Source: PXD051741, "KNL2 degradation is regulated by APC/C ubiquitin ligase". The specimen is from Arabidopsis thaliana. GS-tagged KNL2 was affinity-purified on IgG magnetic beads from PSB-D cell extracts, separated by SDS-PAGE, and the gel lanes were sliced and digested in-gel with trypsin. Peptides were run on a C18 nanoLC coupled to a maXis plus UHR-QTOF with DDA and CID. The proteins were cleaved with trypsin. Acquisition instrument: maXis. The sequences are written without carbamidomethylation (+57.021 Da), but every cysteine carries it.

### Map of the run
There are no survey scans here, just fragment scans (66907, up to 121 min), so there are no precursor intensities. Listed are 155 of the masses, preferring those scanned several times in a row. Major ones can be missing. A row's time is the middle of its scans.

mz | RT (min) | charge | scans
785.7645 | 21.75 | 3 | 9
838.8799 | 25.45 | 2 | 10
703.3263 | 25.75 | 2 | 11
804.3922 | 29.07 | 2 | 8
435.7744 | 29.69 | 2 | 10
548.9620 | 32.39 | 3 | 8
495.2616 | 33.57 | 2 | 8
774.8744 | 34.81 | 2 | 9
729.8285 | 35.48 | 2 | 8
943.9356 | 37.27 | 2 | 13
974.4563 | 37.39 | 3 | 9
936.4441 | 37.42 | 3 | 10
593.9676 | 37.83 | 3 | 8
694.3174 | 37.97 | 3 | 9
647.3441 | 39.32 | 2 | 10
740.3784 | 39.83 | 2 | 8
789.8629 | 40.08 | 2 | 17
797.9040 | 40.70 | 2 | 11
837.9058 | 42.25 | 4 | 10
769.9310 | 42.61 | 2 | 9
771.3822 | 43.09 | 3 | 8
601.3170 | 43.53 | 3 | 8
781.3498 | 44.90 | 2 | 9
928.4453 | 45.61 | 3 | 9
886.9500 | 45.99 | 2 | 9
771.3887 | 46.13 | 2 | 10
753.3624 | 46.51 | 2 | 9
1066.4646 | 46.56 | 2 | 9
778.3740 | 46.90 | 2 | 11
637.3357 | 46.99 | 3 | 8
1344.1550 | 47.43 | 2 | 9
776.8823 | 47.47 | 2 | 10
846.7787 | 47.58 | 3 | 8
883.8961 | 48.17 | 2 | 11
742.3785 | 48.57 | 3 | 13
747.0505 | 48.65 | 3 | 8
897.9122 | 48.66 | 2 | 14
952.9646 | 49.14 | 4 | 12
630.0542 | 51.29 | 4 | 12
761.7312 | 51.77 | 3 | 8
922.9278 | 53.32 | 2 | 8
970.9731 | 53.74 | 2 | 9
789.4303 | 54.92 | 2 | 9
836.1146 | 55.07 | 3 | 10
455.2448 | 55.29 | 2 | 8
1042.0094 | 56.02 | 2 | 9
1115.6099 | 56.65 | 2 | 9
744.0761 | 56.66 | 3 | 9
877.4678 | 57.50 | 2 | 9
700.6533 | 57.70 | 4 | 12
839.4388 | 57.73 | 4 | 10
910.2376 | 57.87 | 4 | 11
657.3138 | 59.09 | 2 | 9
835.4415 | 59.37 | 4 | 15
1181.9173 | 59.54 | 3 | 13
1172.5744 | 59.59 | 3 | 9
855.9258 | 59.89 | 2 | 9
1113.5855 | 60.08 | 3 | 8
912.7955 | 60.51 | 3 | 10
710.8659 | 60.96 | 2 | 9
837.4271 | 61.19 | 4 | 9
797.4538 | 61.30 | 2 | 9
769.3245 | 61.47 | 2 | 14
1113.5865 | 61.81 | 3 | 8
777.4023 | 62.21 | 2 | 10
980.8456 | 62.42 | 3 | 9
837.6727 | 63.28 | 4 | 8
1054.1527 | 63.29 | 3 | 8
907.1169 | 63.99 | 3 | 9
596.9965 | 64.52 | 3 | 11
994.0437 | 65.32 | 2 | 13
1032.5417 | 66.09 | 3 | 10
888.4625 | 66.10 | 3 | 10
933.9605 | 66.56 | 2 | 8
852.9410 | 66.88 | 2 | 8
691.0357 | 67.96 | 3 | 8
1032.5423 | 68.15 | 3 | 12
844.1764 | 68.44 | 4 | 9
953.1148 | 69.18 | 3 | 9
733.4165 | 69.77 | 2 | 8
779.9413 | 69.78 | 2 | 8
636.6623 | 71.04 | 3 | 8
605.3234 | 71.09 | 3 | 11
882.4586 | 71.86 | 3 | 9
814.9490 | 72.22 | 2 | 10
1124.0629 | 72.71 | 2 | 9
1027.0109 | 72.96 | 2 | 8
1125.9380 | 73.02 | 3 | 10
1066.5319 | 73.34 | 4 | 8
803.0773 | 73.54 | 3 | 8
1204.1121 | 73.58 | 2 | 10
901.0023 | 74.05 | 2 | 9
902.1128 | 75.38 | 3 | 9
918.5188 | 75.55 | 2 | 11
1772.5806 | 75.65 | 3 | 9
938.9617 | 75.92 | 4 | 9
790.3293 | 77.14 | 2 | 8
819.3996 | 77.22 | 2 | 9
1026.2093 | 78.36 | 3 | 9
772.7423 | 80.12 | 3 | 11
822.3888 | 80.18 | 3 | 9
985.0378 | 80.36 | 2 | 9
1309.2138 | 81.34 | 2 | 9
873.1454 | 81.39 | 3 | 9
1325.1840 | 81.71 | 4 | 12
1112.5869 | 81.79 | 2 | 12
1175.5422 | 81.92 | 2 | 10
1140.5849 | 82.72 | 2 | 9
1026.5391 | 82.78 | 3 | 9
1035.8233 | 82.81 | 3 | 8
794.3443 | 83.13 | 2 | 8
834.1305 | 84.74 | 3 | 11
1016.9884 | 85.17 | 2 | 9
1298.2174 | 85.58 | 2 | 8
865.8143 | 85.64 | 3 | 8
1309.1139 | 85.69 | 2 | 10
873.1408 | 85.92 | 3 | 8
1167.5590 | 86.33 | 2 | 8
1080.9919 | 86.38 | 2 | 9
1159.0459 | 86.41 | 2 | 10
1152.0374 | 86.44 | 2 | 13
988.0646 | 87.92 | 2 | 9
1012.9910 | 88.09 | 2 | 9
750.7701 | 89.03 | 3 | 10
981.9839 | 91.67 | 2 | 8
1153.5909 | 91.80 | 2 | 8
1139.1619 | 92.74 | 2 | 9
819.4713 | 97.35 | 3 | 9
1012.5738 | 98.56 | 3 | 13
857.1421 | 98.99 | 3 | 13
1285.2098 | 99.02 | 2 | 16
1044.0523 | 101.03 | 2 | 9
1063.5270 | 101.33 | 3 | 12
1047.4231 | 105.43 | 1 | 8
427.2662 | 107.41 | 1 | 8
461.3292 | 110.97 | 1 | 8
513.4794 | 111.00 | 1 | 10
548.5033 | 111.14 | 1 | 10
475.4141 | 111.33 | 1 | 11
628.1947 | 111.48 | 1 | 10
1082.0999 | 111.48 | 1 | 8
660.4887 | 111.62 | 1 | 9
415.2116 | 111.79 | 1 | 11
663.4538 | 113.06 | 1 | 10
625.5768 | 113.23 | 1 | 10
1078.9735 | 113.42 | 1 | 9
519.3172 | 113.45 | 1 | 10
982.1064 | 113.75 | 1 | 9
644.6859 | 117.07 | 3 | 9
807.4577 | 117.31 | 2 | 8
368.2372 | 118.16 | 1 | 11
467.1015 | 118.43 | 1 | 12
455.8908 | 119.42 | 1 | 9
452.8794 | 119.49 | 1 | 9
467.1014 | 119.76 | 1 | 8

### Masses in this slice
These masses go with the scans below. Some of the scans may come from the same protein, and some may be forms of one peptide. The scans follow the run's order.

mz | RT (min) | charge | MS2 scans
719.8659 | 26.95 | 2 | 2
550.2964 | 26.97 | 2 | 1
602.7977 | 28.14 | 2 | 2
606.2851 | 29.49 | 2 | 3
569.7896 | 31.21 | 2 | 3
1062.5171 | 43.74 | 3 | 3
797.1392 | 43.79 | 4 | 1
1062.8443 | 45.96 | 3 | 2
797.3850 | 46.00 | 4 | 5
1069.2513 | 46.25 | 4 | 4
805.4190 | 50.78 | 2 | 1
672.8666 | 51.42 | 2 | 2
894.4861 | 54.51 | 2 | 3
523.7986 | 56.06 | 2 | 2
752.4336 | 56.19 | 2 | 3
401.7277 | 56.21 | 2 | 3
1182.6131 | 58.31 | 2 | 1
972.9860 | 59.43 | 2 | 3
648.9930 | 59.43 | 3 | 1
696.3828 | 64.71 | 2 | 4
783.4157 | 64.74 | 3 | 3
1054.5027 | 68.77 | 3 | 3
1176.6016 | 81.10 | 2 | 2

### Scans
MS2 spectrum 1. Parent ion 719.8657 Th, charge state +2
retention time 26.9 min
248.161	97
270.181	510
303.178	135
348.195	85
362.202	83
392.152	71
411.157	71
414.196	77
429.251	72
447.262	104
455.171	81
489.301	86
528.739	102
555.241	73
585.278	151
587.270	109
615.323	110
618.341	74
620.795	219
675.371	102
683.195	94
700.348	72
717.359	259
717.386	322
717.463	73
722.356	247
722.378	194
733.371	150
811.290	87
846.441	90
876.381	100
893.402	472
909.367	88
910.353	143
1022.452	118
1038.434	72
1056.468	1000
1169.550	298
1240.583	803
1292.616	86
Possible peptides:
1. VVAIYCDEDKVK (prob. 99%)
Explained peaks:
y8: 1056.468
y10: 1240.583
b3: 270.181
y7: 893.402
y9: 1169.550
y10^2: 620.795
y9^2: 585.278
y6: 733.371
int VAIY: 447.262
y8^2: 528.739
y7-NH3: 876.381
b11: 1292.616
y4: 489.301
y5: 618.341

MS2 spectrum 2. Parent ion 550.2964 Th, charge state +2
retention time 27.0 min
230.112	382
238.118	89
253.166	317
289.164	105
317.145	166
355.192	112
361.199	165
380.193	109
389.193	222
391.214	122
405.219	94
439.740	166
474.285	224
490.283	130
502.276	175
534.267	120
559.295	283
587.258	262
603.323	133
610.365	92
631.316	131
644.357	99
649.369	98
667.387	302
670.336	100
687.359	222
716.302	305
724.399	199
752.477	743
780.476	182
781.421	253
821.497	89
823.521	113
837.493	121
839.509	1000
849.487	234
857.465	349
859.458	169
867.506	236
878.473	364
Possible peptides:
1. ELGLQGNNVR (prob. 90%)
Explained peaks:
y8: 857.465
y5: 559.295
y6: 687.359
y4: 502.276
y6-NH3: 670.336

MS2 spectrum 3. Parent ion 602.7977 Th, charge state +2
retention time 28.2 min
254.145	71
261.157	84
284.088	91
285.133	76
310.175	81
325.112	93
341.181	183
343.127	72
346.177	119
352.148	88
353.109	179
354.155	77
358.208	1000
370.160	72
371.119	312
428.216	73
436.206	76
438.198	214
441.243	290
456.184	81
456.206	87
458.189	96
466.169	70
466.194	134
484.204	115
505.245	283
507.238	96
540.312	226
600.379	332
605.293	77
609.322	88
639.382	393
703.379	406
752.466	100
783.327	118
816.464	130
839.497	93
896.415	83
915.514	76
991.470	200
Possible peptides:
1. EGDSLVVM[+15.9949]PNK (prob. 99%)
Explained peaks:
y3: 358.208
y6: 703.379
y6-CH4SO: 639.382
b4-H2O: 371.119
y4-CH4SO: 441.243
y4: 505.245
y5-CH4SO: 540.312
y3-NH3: 341.181
y7: 816.464
int VVM[+15.9949]: 346.177
b5-H2O: 484.204
y7-CH4SO: 752.466
y8-CH4SO: 839.497
b3-H2O: 284.088
y2: 261.157

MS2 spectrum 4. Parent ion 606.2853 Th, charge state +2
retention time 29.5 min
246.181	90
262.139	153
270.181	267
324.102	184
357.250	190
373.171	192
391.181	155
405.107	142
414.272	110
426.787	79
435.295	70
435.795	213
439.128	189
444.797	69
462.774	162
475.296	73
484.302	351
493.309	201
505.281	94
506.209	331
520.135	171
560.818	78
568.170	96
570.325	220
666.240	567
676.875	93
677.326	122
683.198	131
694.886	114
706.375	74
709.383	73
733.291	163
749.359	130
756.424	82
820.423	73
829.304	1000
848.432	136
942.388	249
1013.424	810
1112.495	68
Against scan 1, the neutral mass is about 227.16 Da lighter. Recurring here: scan 1's b3. Shifted by that mass: scan 1's y4 to 262.139 (y2 here), y5 to 391.181 (y3 here), y6 to 506.209 (y4 here), y7 to 666.240 (y5 here), y8 to 829.304 (y6 here).
Possible peptides:
1. VVAIYCDEDK (prob. 99%)
Explained peaks:
y6: 829.304
y8: 1013.424
y5: 666.240
y4: 506.209
b3: 270.181
y7: 942.388
y3-H2O: 373.171
int YCD: 439.128
int YC: 324.102
int CDED: 520.135
y3: 391.181
y2: 262.139
int CDE: 405.107
int YCDE: 568.170
y9: 1112.495

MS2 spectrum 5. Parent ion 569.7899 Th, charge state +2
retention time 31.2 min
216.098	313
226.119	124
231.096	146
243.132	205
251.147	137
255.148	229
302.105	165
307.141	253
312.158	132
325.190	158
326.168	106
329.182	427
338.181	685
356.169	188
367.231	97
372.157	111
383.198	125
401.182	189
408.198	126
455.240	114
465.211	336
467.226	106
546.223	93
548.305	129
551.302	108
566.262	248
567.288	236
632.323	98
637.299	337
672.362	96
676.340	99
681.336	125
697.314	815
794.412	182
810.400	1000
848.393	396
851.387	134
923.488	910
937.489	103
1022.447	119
Possible peptides:
1. SQLLETEYR (prob. 99%)
Explained peaks:
y6: 810.400
y7: 923.488
y5: 697.314
y2: 338.181
b3: 329.182
b2: 216.098
int ET: 231.096
b3-NH3: 312.158
y3: 467.226
b6: 672.362

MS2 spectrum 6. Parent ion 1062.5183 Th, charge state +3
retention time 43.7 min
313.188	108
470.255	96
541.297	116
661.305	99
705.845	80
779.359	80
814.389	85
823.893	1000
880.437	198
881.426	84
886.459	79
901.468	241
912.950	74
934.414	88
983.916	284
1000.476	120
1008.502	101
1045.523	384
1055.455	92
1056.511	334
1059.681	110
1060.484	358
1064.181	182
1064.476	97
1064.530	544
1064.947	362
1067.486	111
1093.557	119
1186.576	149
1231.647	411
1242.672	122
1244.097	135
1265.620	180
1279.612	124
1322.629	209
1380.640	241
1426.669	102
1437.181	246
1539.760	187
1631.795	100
Possible peptides:
1. ALQLDSADENNGVVIPEVHNSHEVENLDK (prob. 90%)
Explained peaks:
y14^2: 823.893
prec-H2O^3: 1056.511
y26^2: 1437.181
y25^2: 1380.640
y15^2: 880.437
b15: 1539.760
y21^2: 1186.576
y22^2: 1244.097
y23^2: 1279.612
b5: 541.297
b3: 313.188
b14: 1426.669
y11^2: 661.305
b8: 814.389

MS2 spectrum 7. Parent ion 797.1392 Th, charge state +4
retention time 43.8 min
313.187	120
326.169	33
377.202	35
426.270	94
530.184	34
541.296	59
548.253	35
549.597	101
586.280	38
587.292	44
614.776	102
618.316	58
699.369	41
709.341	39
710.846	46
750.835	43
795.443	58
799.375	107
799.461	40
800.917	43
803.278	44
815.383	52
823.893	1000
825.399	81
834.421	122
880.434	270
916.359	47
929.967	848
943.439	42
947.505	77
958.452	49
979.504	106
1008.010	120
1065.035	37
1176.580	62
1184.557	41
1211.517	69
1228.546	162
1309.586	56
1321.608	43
The same neutral mass as scan 6, in a different charge state and at about the same time. Recurring here: that scan's b3, b5, y14^2 and y15^2.
Possible peptides:
1. ALQLDSADENNGVVIPEVHNSHEVENLDK (prob. 99%)
Explained peaks:
y14^2: 823.893
y16^2: 929.967
y15^2: 880.434
b12: 1228.546
y18^2: 1008.010
b3: 313.187
y17^2: 979.504
y14^3: 549.597
b4: 426.270
b12-NH3: 1211.517
b5: 541.296
y5: 618.316
y14-NH3^2: 815.383
y26^3: 958.452
y12^2: 710.846
y15^3: 587.292
y11: 1321.608
b9: 943.439
b7: 699.369
y10: 1184.557
y19^2: 1065.035
int PEV: 326.169

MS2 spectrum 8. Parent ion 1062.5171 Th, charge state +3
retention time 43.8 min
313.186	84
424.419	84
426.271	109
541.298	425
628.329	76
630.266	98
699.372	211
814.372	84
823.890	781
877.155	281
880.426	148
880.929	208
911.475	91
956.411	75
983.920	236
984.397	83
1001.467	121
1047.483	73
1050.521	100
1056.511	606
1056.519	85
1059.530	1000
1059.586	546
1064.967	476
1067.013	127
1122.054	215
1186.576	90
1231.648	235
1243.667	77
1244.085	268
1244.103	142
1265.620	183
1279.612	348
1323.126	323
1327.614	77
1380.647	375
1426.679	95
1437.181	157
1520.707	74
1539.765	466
Same neutral mass as scan 7, at another charge and at about the same time. The peaks in common include scan 7's b3, b4, b5, b7, y14^2 and y15^2.
Possible peptides:
1. ALQLDSADENNGVVIPEVHNSHEVENLDK (prob. 90%)
Explained peaks:
y14^2: 823.890
prec-H2O^3: 1056.511
b15: 1539.765
b5: 541.298
y25^2: 1380.647
y23^2: 1279.612
y24^2: 1323.126
y22^2: 1244.085
y20^2: 1122.054
b7: 699.372
y15^2+i: 880.929
y26^2: 1437.181
y15^2: 880.426
b4: 426.271
b14: 1426.679
y21^2: 1186.576
y19-NH3^2: 1056.519
b3: 313.186
b13: 1327.614
b6: 628.329

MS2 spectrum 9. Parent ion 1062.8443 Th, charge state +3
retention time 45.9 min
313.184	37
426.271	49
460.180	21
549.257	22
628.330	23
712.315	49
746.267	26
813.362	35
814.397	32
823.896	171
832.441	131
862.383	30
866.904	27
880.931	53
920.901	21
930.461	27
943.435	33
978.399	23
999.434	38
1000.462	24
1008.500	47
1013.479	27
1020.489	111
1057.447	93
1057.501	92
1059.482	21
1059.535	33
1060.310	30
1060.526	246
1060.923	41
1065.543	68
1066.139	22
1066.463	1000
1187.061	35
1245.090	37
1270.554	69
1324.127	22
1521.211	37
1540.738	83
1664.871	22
Possible peptides: unknown

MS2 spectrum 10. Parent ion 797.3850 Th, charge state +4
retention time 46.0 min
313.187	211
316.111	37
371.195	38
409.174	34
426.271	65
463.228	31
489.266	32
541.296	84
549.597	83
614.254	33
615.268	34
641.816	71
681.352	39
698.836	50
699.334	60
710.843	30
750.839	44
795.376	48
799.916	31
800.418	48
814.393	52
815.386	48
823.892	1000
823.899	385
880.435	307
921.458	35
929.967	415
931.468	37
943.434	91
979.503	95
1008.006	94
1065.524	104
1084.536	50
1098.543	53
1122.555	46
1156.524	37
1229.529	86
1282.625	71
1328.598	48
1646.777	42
Against scan 6, the neutral mass is about 0.98 Da heavier. Recurring here: that scan's b3, b5, b8, y14^2 and y15^2.
Possible peptides:
1. ALQLDSADENN[+0.9840]GVVIPEVHNSHEVENLDK (prob. 85%)
2. other (prob. 15%)
Explained peaks:
y14^2: 823.892
y16^2: 929.967
y15^2: 880.435
b3: 313.187
y19^2: 1065.524
y17^2: 979.503
y18^2: 1008.006
b9: 943.434
b12: 1229.529
b5: 541.296
y14^3: 549.597
b4: 426.271
b8: 814.393
y14-NH3^2: 815.386
b13: 1328.598
y20^2: 1122.555
y14: 1646.777
b7-H2O: 681.352
int N[+0.9840]GVV: 371.195
y16-NH3^2: 921.458
y4: 489.266
int PEVH: 463.228
y12^2: 710.843

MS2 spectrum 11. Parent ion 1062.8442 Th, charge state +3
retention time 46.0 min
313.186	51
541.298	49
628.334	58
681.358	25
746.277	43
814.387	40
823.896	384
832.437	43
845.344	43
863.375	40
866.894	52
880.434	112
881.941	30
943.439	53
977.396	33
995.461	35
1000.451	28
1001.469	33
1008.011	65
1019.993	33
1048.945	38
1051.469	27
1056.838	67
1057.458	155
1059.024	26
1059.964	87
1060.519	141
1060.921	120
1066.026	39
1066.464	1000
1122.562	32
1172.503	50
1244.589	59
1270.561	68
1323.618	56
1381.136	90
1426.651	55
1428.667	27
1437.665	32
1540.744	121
Same neutral mass as scan 10, in a different charge state and at about the same time. Shared peaks include scan 10's b3, b5, b8, b9, y14^2, y15^2, y18^2 and y20^2.
Possible peptides:
1. ALQLDSADENN[+0.9840]GVVIPEVHNSHEVENLDK (prob. 85%)
2. other (prob. 15%)
Explained peaks:
y14^2: 823.896
b10: 1057.458
b15: 1540.744
y15^2: 880.434
y25^2: 1381.136
prec-H2O^3: 1056.838
y18^2: 1008.011
y22^2: 1244.589
b6: 628.334
y24^2: 1323.618
b9: 943.439
b3: 313.186
b11: 1172.503
b5: 541.298
b8: 814.387
y27^3: 1001.469
y20^2: 1122.562
y26^2: 1437.665
y26-H2O^2: 1428.667
b20^2: 1059.024
b7-H2O: 681.358

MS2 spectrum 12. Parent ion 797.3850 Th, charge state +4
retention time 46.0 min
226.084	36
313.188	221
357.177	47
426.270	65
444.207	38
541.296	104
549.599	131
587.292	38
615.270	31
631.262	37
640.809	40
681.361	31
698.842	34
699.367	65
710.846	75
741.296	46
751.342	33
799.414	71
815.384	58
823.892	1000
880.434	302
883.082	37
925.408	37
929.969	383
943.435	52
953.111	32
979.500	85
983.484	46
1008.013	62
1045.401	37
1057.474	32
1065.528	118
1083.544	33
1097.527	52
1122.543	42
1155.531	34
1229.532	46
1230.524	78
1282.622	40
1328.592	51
Same precursor as scan 10 and at about the same time. Recurring here: scan 10's y14^2, y14^3, y15^2, y16^2, y17^2, y18^2, y19^2 and y20^2.
Possible peptides:
1. ALQLDSADENN[+0.9840]GVVIPEVHNSHEVENLDK (prob. 90%)
Explained peaks:
y14^2: 823.892
y16^2: 929.969
y15^2: 880.434
b3: 313.188
y14^3: 549.599
y19^2: 1065.528
b5: 541.296
y17^2: 979.500
y12^2: 710.846
b4: 426.270
b7: 699.367
y18^2: 1008.013
y14-NH3^2: 815.384
b9: 943.435
b13: 1328.592
int QLD: 357.177
b12: 1229.532
y8: 983.484
y20^2: 1122.543
int QLDS: 444.207
y15^3: 587.292
b10: 1057.474
b7-H2O: 681.361

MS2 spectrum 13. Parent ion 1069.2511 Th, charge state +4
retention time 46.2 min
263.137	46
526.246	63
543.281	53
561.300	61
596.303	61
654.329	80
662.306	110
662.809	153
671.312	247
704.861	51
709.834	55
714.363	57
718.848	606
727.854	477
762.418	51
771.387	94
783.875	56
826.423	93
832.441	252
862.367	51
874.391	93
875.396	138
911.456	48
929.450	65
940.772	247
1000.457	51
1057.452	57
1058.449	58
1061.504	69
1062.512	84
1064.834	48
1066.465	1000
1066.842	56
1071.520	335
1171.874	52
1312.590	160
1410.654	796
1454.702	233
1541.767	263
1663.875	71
Possible peptides:
1. APEDLKDEVQESIPVPDEQEASEDHDEVMLHPVHNPAK (prob. 60%)
2. other (prob. 40%)
Explained peaks:
y25^2: 1410.654
b13-H2O^2: 718.848
b13^2: 727.854
y25^3: 940.772
b12^2: 671.312
b13: 1454.702
y23^2: 1312.590
b12-H2O^2+i: 662.809
y23^3: 875.396
b12-H2O^2: 662.306
b5: 526.246
y7: 762.418

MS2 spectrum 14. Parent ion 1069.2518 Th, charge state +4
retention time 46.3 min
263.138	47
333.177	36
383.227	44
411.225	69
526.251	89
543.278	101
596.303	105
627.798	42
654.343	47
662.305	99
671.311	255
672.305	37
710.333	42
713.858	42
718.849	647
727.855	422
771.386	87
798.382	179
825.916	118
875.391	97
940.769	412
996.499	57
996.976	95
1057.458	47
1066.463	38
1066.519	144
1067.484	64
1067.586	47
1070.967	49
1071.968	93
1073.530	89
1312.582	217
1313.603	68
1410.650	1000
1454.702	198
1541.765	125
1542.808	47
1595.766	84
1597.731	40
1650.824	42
Possible peptides:
1. APEDLKDEVQESIPVPDEQEASEDHDEVMLHPVHNPAK (prob. 60%)
2. other (prob. 40%)
Explained peaks:
y25^2: 1410.650
b13-H2O^2: 718.849
b13^2: 727.855
y25^3: 940.769
b12^2: 671.311
y23^2: 1312.582
b13: 1454.702
b15^2: 825.916
b12-H2O^2: 662.305
y23^3: 875.391
b5: 526.251
b6: 654.343
b11^2: 627.798
b15: 1650.824

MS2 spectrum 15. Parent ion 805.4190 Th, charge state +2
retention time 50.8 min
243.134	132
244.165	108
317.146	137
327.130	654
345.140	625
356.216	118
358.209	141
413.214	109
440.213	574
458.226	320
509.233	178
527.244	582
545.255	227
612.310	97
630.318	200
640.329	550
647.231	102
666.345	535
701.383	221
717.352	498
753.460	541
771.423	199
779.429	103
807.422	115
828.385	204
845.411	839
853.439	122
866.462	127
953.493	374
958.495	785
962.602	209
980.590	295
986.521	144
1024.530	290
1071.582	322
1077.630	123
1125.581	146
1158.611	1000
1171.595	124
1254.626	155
Possible peptides:
1. ELLETASSLPSTFSK (prob. 99%)
Explained peaks:
y6: 666.345
y9: 953.493
y10: 1024.530
y12: 1254.626
y11: 1125.581
b2: 243.134
y8: 866.462
b3: 356.216
y7: 779.429
Further peaks fit a co-eluting peptide: CELEDPLILIHEK, 2+, precursor 804.92. Ions: y3 413.214, b5 647.231, y8 962.602, y9 1077.630

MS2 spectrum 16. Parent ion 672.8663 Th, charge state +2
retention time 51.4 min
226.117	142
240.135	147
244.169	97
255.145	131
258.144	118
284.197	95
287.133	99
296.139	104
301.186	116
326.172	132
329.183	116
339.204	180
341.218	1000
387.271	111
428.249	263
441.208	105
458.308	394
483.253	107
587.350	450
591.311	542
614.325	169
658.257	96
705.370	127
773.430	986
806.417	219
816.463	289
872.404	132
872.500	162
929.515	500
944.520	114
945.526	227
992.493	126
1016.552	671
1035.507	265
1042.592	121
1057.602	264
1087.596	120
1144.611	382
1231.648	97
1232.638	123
Possible peptides:
1. LSGASGVWEAIVR (prob. 99%)
Explained peaks:
y6: 773.430
y9: 1016.552
y8: 929.515
y5: 587.350
y4: 458.308
y11: 1144.611
y7: 872.500
b3-H2O: 240.135
y10: 1087.596
b3: 258.144
a4: 301.186
b4: 329.183
y3: 387.271
y12: 1231.648
int AIV: 284.197

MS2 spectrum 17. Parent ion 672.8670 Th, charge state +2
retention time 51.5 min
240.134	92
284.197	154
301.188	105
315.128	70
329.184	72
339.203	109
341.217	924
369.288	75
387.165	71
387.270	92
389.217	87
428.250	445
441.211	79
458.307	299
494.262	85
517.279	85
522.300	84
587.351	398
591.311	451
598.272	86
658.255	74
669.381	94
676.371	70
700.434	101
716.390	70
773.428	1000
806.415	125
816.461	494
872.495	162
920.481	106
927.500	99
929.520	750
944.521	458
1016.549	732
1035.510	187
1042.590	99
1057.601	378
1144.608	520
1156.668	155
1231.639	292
Same precursor as scan 16 and at about the same time. Shared peaks include that scan's y4, y5, y6, y7, y8, y9, y11 and y12.
Possible peptides:
1. LSGASGVWEAIVR (prob. 99%)
Explained peaks:
y6: 773.428
y8: 929.520
y9: 1016.549
y11: 1144.608
y5: 587.351
y4: 458.307
y12: 1231.639
y7: 872.495
int AIV: 284.197
a4: 301.188
y3: 387.270
b3-H2O: 240.134
b4: 329.184
int WEA: 387.165

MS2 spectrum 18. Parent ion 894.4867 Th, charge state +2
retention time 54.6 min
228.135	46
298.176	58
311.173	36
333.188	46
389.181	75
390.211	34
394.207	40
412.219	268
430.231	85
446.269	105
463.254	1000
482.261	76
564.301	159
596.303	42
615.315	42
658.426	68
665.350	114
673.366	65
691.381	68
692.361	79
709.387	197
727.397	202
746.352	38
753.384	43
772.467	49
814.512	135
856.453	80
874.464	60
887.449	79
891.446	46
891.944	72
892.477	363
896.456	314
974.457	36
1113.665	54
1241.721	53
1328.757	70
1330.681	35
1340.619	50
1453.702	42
Possible peptides:
1. MISGASQADIGVLVISAR (prob. 99%)
Explained peaks:
y8: 814.512
y4: 446.269
b4: 389.181
y13: 1328.757
y6: 658.426
y11: 1113.665
y12: 1241.721
y3: 333.188
b8: 746.352
b10: 974.457

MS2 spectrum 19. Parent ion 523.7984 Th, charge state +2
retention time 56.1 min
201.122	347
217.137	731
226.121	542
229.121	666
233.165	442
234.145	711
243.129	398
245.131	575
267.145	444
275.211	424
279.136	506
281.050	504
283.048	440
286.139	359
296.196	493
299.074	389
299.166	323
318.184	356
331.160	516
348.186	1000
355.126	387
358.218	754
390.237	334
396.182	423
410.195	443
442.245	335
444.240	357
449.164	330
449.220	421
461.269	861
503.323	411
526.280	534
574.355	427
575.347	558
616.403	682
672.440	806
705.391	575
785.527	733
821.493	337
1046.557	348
Possible peptides:
1. DLIMILNSK (prob. 95%)
Explained peaks:
y3: 348.186
y4: 461.269
int LIM: 358.218
y2: 234.145
b2: 229.121
y6: 705.391
y3-NH3: 331.160
y5: 574.355
y4-NH3: 444.240
a2: 201.122

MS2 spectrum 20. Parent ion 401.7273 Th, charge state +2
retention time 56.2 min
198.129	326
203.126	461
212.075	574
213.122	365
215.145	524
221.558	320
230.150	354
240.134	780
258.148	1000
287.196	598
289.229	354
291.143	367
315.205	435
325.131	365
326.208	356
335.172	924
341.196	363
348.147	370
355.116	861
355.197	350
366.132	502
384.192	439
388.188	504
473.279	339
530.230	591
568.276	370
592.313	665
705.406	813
Possible peptides:
1. PISGLMGK (prob. 98%)
Explained peaks:
y3: 335.172
y7: 705.406
y6: 592.313
b4: 355.197

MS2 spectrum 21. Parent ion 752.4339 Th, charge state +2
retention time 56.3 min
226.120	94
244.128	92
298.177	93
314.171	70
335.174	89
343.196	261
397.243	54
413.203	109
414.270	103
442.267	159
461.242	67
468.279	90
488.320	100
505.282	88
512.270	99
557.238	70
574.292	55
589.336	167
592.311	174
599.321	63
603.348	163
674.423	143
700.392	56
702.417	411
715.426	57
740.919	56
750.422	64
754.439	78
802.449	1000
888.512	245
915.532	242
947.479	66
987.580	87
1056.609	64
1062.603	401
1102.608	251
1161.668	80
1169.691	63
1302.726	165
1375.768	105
Relative to scan 20, this peptide measures about 701.41 Da heavier. Shared peaks include that scan's y3 and y6. Moved by the same mass: scan 20's b4 to 1056.609 (b10 here).
Possible peptides:
1. KDVVFLPISGLMGK (prob. 99%)
Explained peaks:
y8: 802.449
b6: 702.417
y10: 1062.603
b3: 343.196
y9: 915.532
y6: 592.311
b5: 589.336
b4: 442.267
a6: 674.423
y13: 1375.768
a4: 414.270
b2-H2O: 226.120
int PIS: 298.177
b2: 244.128
int PISGL: 468.279
y3: 335.174
y5: 505.282
y11: 1161.668
int DVV: 314.171
int DVVF: 461.242
b10: 1056.609
int PISGLM: 599.321
b11: 1169.691

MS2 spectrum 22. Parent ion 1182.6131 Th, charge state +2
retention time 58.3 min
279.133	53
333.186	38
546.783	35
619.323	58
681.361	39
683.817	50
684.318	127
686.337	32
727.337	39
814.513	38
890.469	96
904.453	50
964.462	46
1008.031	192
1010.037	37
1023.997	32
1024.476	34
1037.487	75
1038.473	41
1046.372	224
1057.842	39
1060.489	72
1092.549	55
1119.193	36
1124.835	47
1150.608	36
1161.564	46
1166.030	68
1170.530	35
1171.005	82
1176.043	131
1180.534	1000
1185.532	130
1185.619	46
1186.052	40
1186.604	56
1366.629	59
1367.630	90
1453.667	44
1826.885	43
Possible peptides:
1. SYVPNM[+15.9949]ISGASQADIGVLVISAR (prob. 60%)
2. other (prob. 40%)
Explained peaks:
y20^2: 1008.031
y8: 814.513
y3: 333.186

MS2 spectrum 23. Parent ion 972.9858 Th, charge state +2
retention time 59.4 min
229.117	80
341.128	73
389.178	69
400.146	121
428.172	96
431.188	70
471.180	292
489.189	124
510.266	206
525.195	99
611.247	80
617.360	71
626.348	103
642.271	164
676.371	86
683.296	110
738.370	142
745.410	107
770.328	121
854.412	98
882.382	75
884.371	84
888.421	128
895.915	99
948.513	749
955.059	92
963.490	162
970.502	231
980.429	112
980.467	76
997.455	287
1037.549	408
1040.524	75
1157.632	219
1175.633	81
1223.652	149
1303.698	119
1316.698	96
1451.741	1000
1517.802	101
Possible peptides:
1. PSQDDVQNLPIDITFSR (prob. 90%)
Explained peaks:
y8: 948.513
b9: 997.455
y10-H2O: 1157.632
y4: 510.266
b6: 642.271
y6: 738.370
b7: 770.328
y11: 1303.698
b9-NH3: 980.429
y13: 1517.802
b5-H2O: 525.195
b4: 428.172
b8: 884.371
y10: 1175.633

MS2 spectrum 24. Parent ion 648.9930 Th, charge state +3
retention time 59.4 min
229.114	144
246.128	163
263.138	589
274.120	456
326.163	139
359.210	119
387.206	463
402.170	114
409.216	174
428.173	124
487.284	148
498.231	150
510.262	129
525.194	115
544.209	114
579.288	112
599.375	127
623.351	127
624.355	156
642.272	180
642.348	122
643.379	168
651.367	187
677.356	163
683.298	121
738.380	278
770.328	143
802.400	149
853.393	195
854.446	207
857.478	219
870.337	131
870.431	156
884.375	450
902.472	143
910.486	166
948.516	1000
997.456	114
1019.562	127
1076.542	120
Same neutral mass as scan 23, in a different charge state and at about the same time. The peaks in common include that scan's b4, b6, b7, b8, b9, y4, y6 and y8.
Possible peptides:
1. PSQDDVQNLPIDITFSR (prob. 99%)
Explained peaks:
y8: 948.516
b8: 884.375
y6: 738.380
b6: 642.272
y3: 409.216
b7: 770.328
y4: 510.262
y5: 623.351
b4: 428.173
b5-H2O: 525.194
b9: 997.456

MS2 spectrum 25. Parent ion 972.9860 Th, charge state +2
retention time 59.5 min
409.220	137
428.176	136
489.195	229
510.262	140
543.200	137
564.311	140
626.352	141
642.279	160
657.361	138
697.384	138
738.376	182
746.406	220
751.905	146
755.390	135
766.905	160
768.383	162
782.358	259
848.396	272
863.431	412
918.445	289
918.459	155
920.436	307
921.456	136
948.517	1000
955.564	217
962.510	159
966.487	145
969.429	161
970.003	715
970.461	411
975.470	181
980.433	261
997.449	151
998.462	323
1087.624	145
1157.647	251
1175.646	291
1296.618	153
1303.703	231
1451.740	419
The same neutral mass as scan 24, at another charge and at about the same time. Recurring here: that scan's b4, b6, b9, y3, y4, y6 and y8.
Possible peptides:
1. PSQDDVQNLPIDITFSR (prob. 99%)
Explained peaks:
y8: 948.517
y10: 1175.646
b9-NH3: 980.433
y10-H2O: 1157.647
y11: 1303.703
y6: 738.376
b6: 642.279
b9: 997.449
y4: 510.262
y3: 409.220
b5: 543.200
b4: 428.176

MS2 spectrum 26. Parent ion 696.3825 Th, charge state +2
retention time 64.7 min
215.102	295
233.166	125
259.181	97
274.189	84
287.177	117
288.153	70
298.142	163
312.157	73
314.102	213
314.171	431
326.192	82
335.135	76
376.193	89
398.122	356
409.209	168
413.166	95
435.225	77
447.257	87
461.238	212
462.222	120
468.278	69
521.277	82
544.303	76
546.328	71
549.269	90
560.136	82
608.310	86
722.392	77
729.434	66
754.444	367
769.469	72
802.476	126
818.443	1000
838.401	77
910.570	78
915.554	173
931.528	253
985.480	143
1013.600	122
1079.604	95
Possible peptides:
1. DVVFLPISGLM[+15.9949]GK (prob. 99%)
Explained peaks:
y8: 818.443
b3: 314.171
y8-CH4SO: 754.444
b2: 215.102
y9: 931.528
b4: 461.238
y6: 608.310
y5: 521.277
int PISGL: 468.278

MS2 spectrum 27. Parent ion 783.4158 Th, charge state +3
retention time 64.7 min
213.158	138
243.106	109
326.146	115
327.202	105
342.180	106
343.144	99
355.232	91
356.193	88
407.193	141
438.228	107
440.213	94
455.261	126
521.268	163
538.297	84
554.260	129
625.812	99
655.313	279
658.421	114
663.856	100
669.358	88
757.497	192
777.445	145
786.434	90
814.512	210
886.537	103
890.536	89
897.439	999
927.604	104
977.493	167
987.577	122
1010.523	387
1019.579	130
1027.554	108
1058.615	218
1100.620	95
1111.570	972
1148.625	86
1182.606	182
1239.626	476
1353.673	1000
Possible peptides:
1. SYVPNMISGASQADIGVLVISAR (prob. 60%)
2. other (prob. 40%)
Explained peaks:
y8: 814.512
y7: 757.497
y6: 658.421
y9: 927.604

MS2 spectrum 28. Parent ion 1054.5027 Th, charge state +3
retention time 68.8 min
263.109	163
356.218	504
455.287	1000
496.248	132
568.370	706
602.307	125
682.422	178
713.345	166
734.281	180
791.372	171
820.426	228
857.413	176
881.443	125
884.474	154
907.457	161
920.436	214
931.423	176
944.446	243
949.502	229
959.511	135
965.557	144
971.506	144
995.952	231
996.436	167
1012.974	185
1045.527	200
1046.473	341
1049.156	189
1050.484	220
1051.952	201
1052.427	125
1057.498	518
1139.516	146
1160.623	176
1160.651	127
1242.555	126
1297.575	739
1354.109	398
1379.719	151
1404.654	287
Possible peptides:
1. ILEVINSDSVTGAMEYYSAYVQDVHTEK (prob. 90%)
Explained peaks:
b4: 455.287
y23^2: 1297.575
b5: 568.370
b3: 356.218
y24^2: 1354.109
y18^2: 1046.473
y17^2: 995.952
b6: 682.422
b8: 884.474
y20^2: 1139.516
b9: 971.506
y4-H2O: 496.248

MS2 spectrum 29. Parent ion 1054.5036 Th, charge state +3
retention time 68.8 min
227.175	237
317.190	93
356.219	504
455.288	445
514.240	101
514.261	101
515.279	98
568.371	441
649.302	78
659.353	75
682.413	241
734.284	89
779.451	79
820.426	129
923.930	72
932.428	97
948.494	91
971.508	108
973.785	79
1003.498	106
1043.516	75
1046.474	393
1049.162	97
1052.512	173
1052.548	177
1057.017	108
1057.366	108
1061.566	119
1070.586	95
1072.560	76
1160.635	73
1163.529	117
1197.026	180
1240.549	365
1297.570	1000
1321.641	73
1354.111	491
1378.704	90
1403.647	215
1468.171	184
The same precursor as scan 28 and at about the same time. Shared peaks include scan 28's b3, b4, b5, b6, b9, y18^2, y23^2 and y24^2.
Possible peptides:
1. ILEVINSDSVTGAMEYYSAYVQDVHTEK (prob. 90%)
Explained peaks:
y23^2: 1297.570
b3: 356.219
y24^2: 1354.111
b4: 455.288
b5: 568.371
y18^2: 1046.474
y22^2: 1240.549
b6: 682.413
b2: 227.175
y25^2: 1403.647
y26^2: 1468.171
y21^2: 1197.026
b9: 971.508
y4: 514.261

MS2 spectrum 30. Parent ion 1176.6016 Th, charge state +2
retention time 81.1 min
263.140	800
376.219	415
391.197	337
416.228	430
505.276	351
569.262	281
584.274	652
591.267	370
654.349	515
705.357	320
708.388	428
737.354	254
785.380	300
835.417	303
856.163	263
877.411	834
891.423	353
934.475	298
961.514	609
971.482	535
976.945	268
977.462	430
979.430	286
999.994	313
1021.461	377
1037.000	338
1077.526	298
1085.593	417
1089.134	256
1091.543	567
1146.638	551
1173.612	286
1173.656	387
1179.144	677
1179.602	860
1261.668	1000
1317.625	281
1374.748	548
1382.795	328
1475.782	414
Possible peptides:
1. EIDPFFQTLDPEVIGYLEVK (prob. 90%)
Explained peaks:
y11: 1261.668
b7: 877.411
b5-H2O: 584.274
b9: 1091.543
y10: 1146.638
y12: 1374.748
y6: 708.388
y13: 1475.782

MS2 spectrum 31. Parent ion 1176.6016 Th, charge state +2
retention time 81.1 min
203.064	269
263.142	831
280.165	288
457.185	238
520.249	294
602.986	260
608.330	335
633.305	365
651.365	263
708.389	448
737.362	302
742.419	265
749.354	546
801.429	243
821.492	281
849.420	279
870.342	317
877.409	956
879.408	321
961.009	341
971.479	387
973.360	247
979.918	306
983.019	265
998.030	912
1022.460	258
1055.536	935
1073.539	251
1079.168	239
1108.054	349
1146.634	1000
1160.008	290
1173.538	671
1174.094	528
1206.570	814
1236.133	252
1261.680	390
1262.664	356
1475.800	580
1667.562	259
The same precursor as scan 30 and at about the same time. The peaks in common include that scan's b7, y6, y10, y11 and y13.
Possible peptides:
1. EIDPFFQTLDPEVIGYLEVK (prob. 90%)
Explained peaks:
y10: 1146.634
b7: 877.409
y18^2: 1055.536
y17^2: 998.030
b10: 1206.570
y13: 1475.800
b6: 749.354
y6: 708.389
y11: 1261.680
y7: 821.492
a7: 849.420
y5: 651.365
b9-H2O: 1073.539

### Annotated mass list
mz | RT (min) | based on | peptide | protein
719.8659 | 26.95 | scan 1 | VVAIYCDEDKVK | Eukaryotic peptide chain release factor GTP-binding subunit (A0A178WKP2)
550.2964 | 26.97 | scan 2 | ELGLQGNNVR | At5g06830
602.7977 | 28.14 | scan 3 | EGDSLVVM[+15.9949]PNK | Eukaryotic peptide chain release factor GTP-binding subunit (A0A178WKP2)
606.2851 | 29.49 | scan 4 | VVAIYCDEDK | Eukaryotic peptide chain release factor GTP-binding subunit (A0A178WKP2)
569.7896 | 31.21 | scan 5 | SQLLETEYR | At5g06830
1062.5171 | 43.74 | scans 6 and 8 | ALQLDSADENNGVVIPEVHNSHEVENLDK | Eukaryotic peptide chain release factor GTP-binding subunit (A0A178WKP2)
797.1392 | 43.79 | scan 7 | ALQLDSADENNGVVIPEVHNSHEVENLDK | Eukaryotic peptide chain release factor GTP-binding subunit (A0A178WKP2)
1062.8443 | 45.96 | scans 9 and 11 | ALQLDSADENN[+0.9840]GVVIPEVHNSHEVENLDK | Eukaryotic peptide chain release factor GTP-binding subunit (A0A178WKP2)
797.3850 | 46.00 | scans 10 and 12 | ALQLDSADENN[+0.9840]GVVIPEVHNSHEVENLDK | Eukaryotic peptide chain release factor GTP-binding subunit (A0A178WKP2)
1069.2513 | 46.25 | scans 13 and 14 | APEDLKDEVQESIPVPDEQEASEDHDEVMLHPVHNPAK (uncertain) | Eukaryotic peptide chain release factor GTP-binding subunit (A0A178WKP2), if the peptide is right
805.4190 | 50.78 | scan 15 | ELLETASSLPSTFSK | At5g06830
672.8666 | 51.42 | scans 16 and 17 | LSGASGVWEAIVR | At5g06830
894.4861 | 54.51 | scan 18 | MISGASQADIGVLVISAR | Eukaryotic peptide chain release factor GTP-binding subunit (A0A178WKP2)
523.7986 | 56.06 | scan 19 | DLIMILNSK | At5g06830
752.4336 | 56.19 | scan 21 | KDVVFLPISGLMGK | Eukaryotic peptide chain release factor GTP-binding subunit (A0A178WKP2)
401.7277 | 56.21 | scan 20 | PISGLMGK | Eukaryotic peptide chain release factor GTP-binding subunit (A0A178WKP2)
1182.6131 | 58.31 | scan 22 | SYVPNM[+15.9949]ISGASQADIGVLVISAR (uncertain) | Eukaryotic peptide chain release factor GTP-binding subunit (A0A178WKP2), if the peptide is right
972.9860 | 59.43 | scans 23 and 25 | PSQDDVQNLPIDITFSR | At5g06830
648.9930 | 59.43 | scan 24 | PSQDDVQNLPIDITFSR | At5g06830
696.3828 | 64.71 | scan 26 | DVVFLPISGLM[+15.9949]GK | Eukaryotic peptide chain release factor GTP-binding subunit (A0A178WKP2)
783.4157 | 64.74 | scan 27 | SYVPNMISGASQADIGVLVISAR (uncertain) | Eukaryotic peptide chain release factor GTP-binding subunit (A0A178WKP2), if the peptide is right
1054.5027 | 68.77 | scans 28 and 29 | ILEVINSDSVTGAMEYYSAYVQDVHTEK | At5g06830
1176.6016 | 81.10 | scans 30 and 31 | EIDPFFQTLDPEVIGYLEVK | At5g06830

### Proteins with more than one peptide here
- Scans 1, 3, 4, 6, 7, 8, 10, 11, 12, 18, 20, 21 and 26: 8 peptides of Eukaryotic peptide chain release factor GTP-binding subunit (AXX17_At1g18960, A0A178WKP2). These scans cover residues 9-37, 196-213, 281-294, 357-367 and 372-383 of its 532 residues. Scans 13, 14, 22 and 27 may belong here too.
- Scans 2, 5, 15, 16, 17, 19, 23, 24, 25, 28, 29, 30 and 31: 8 peptides of CDK5RAP3 protein homolog (At5g06830, Q9FG23). These scans cover residues 2-18, 54-73, 93-105, 170-179, 181-223, 375-383 and 453-461 of its 549 residues.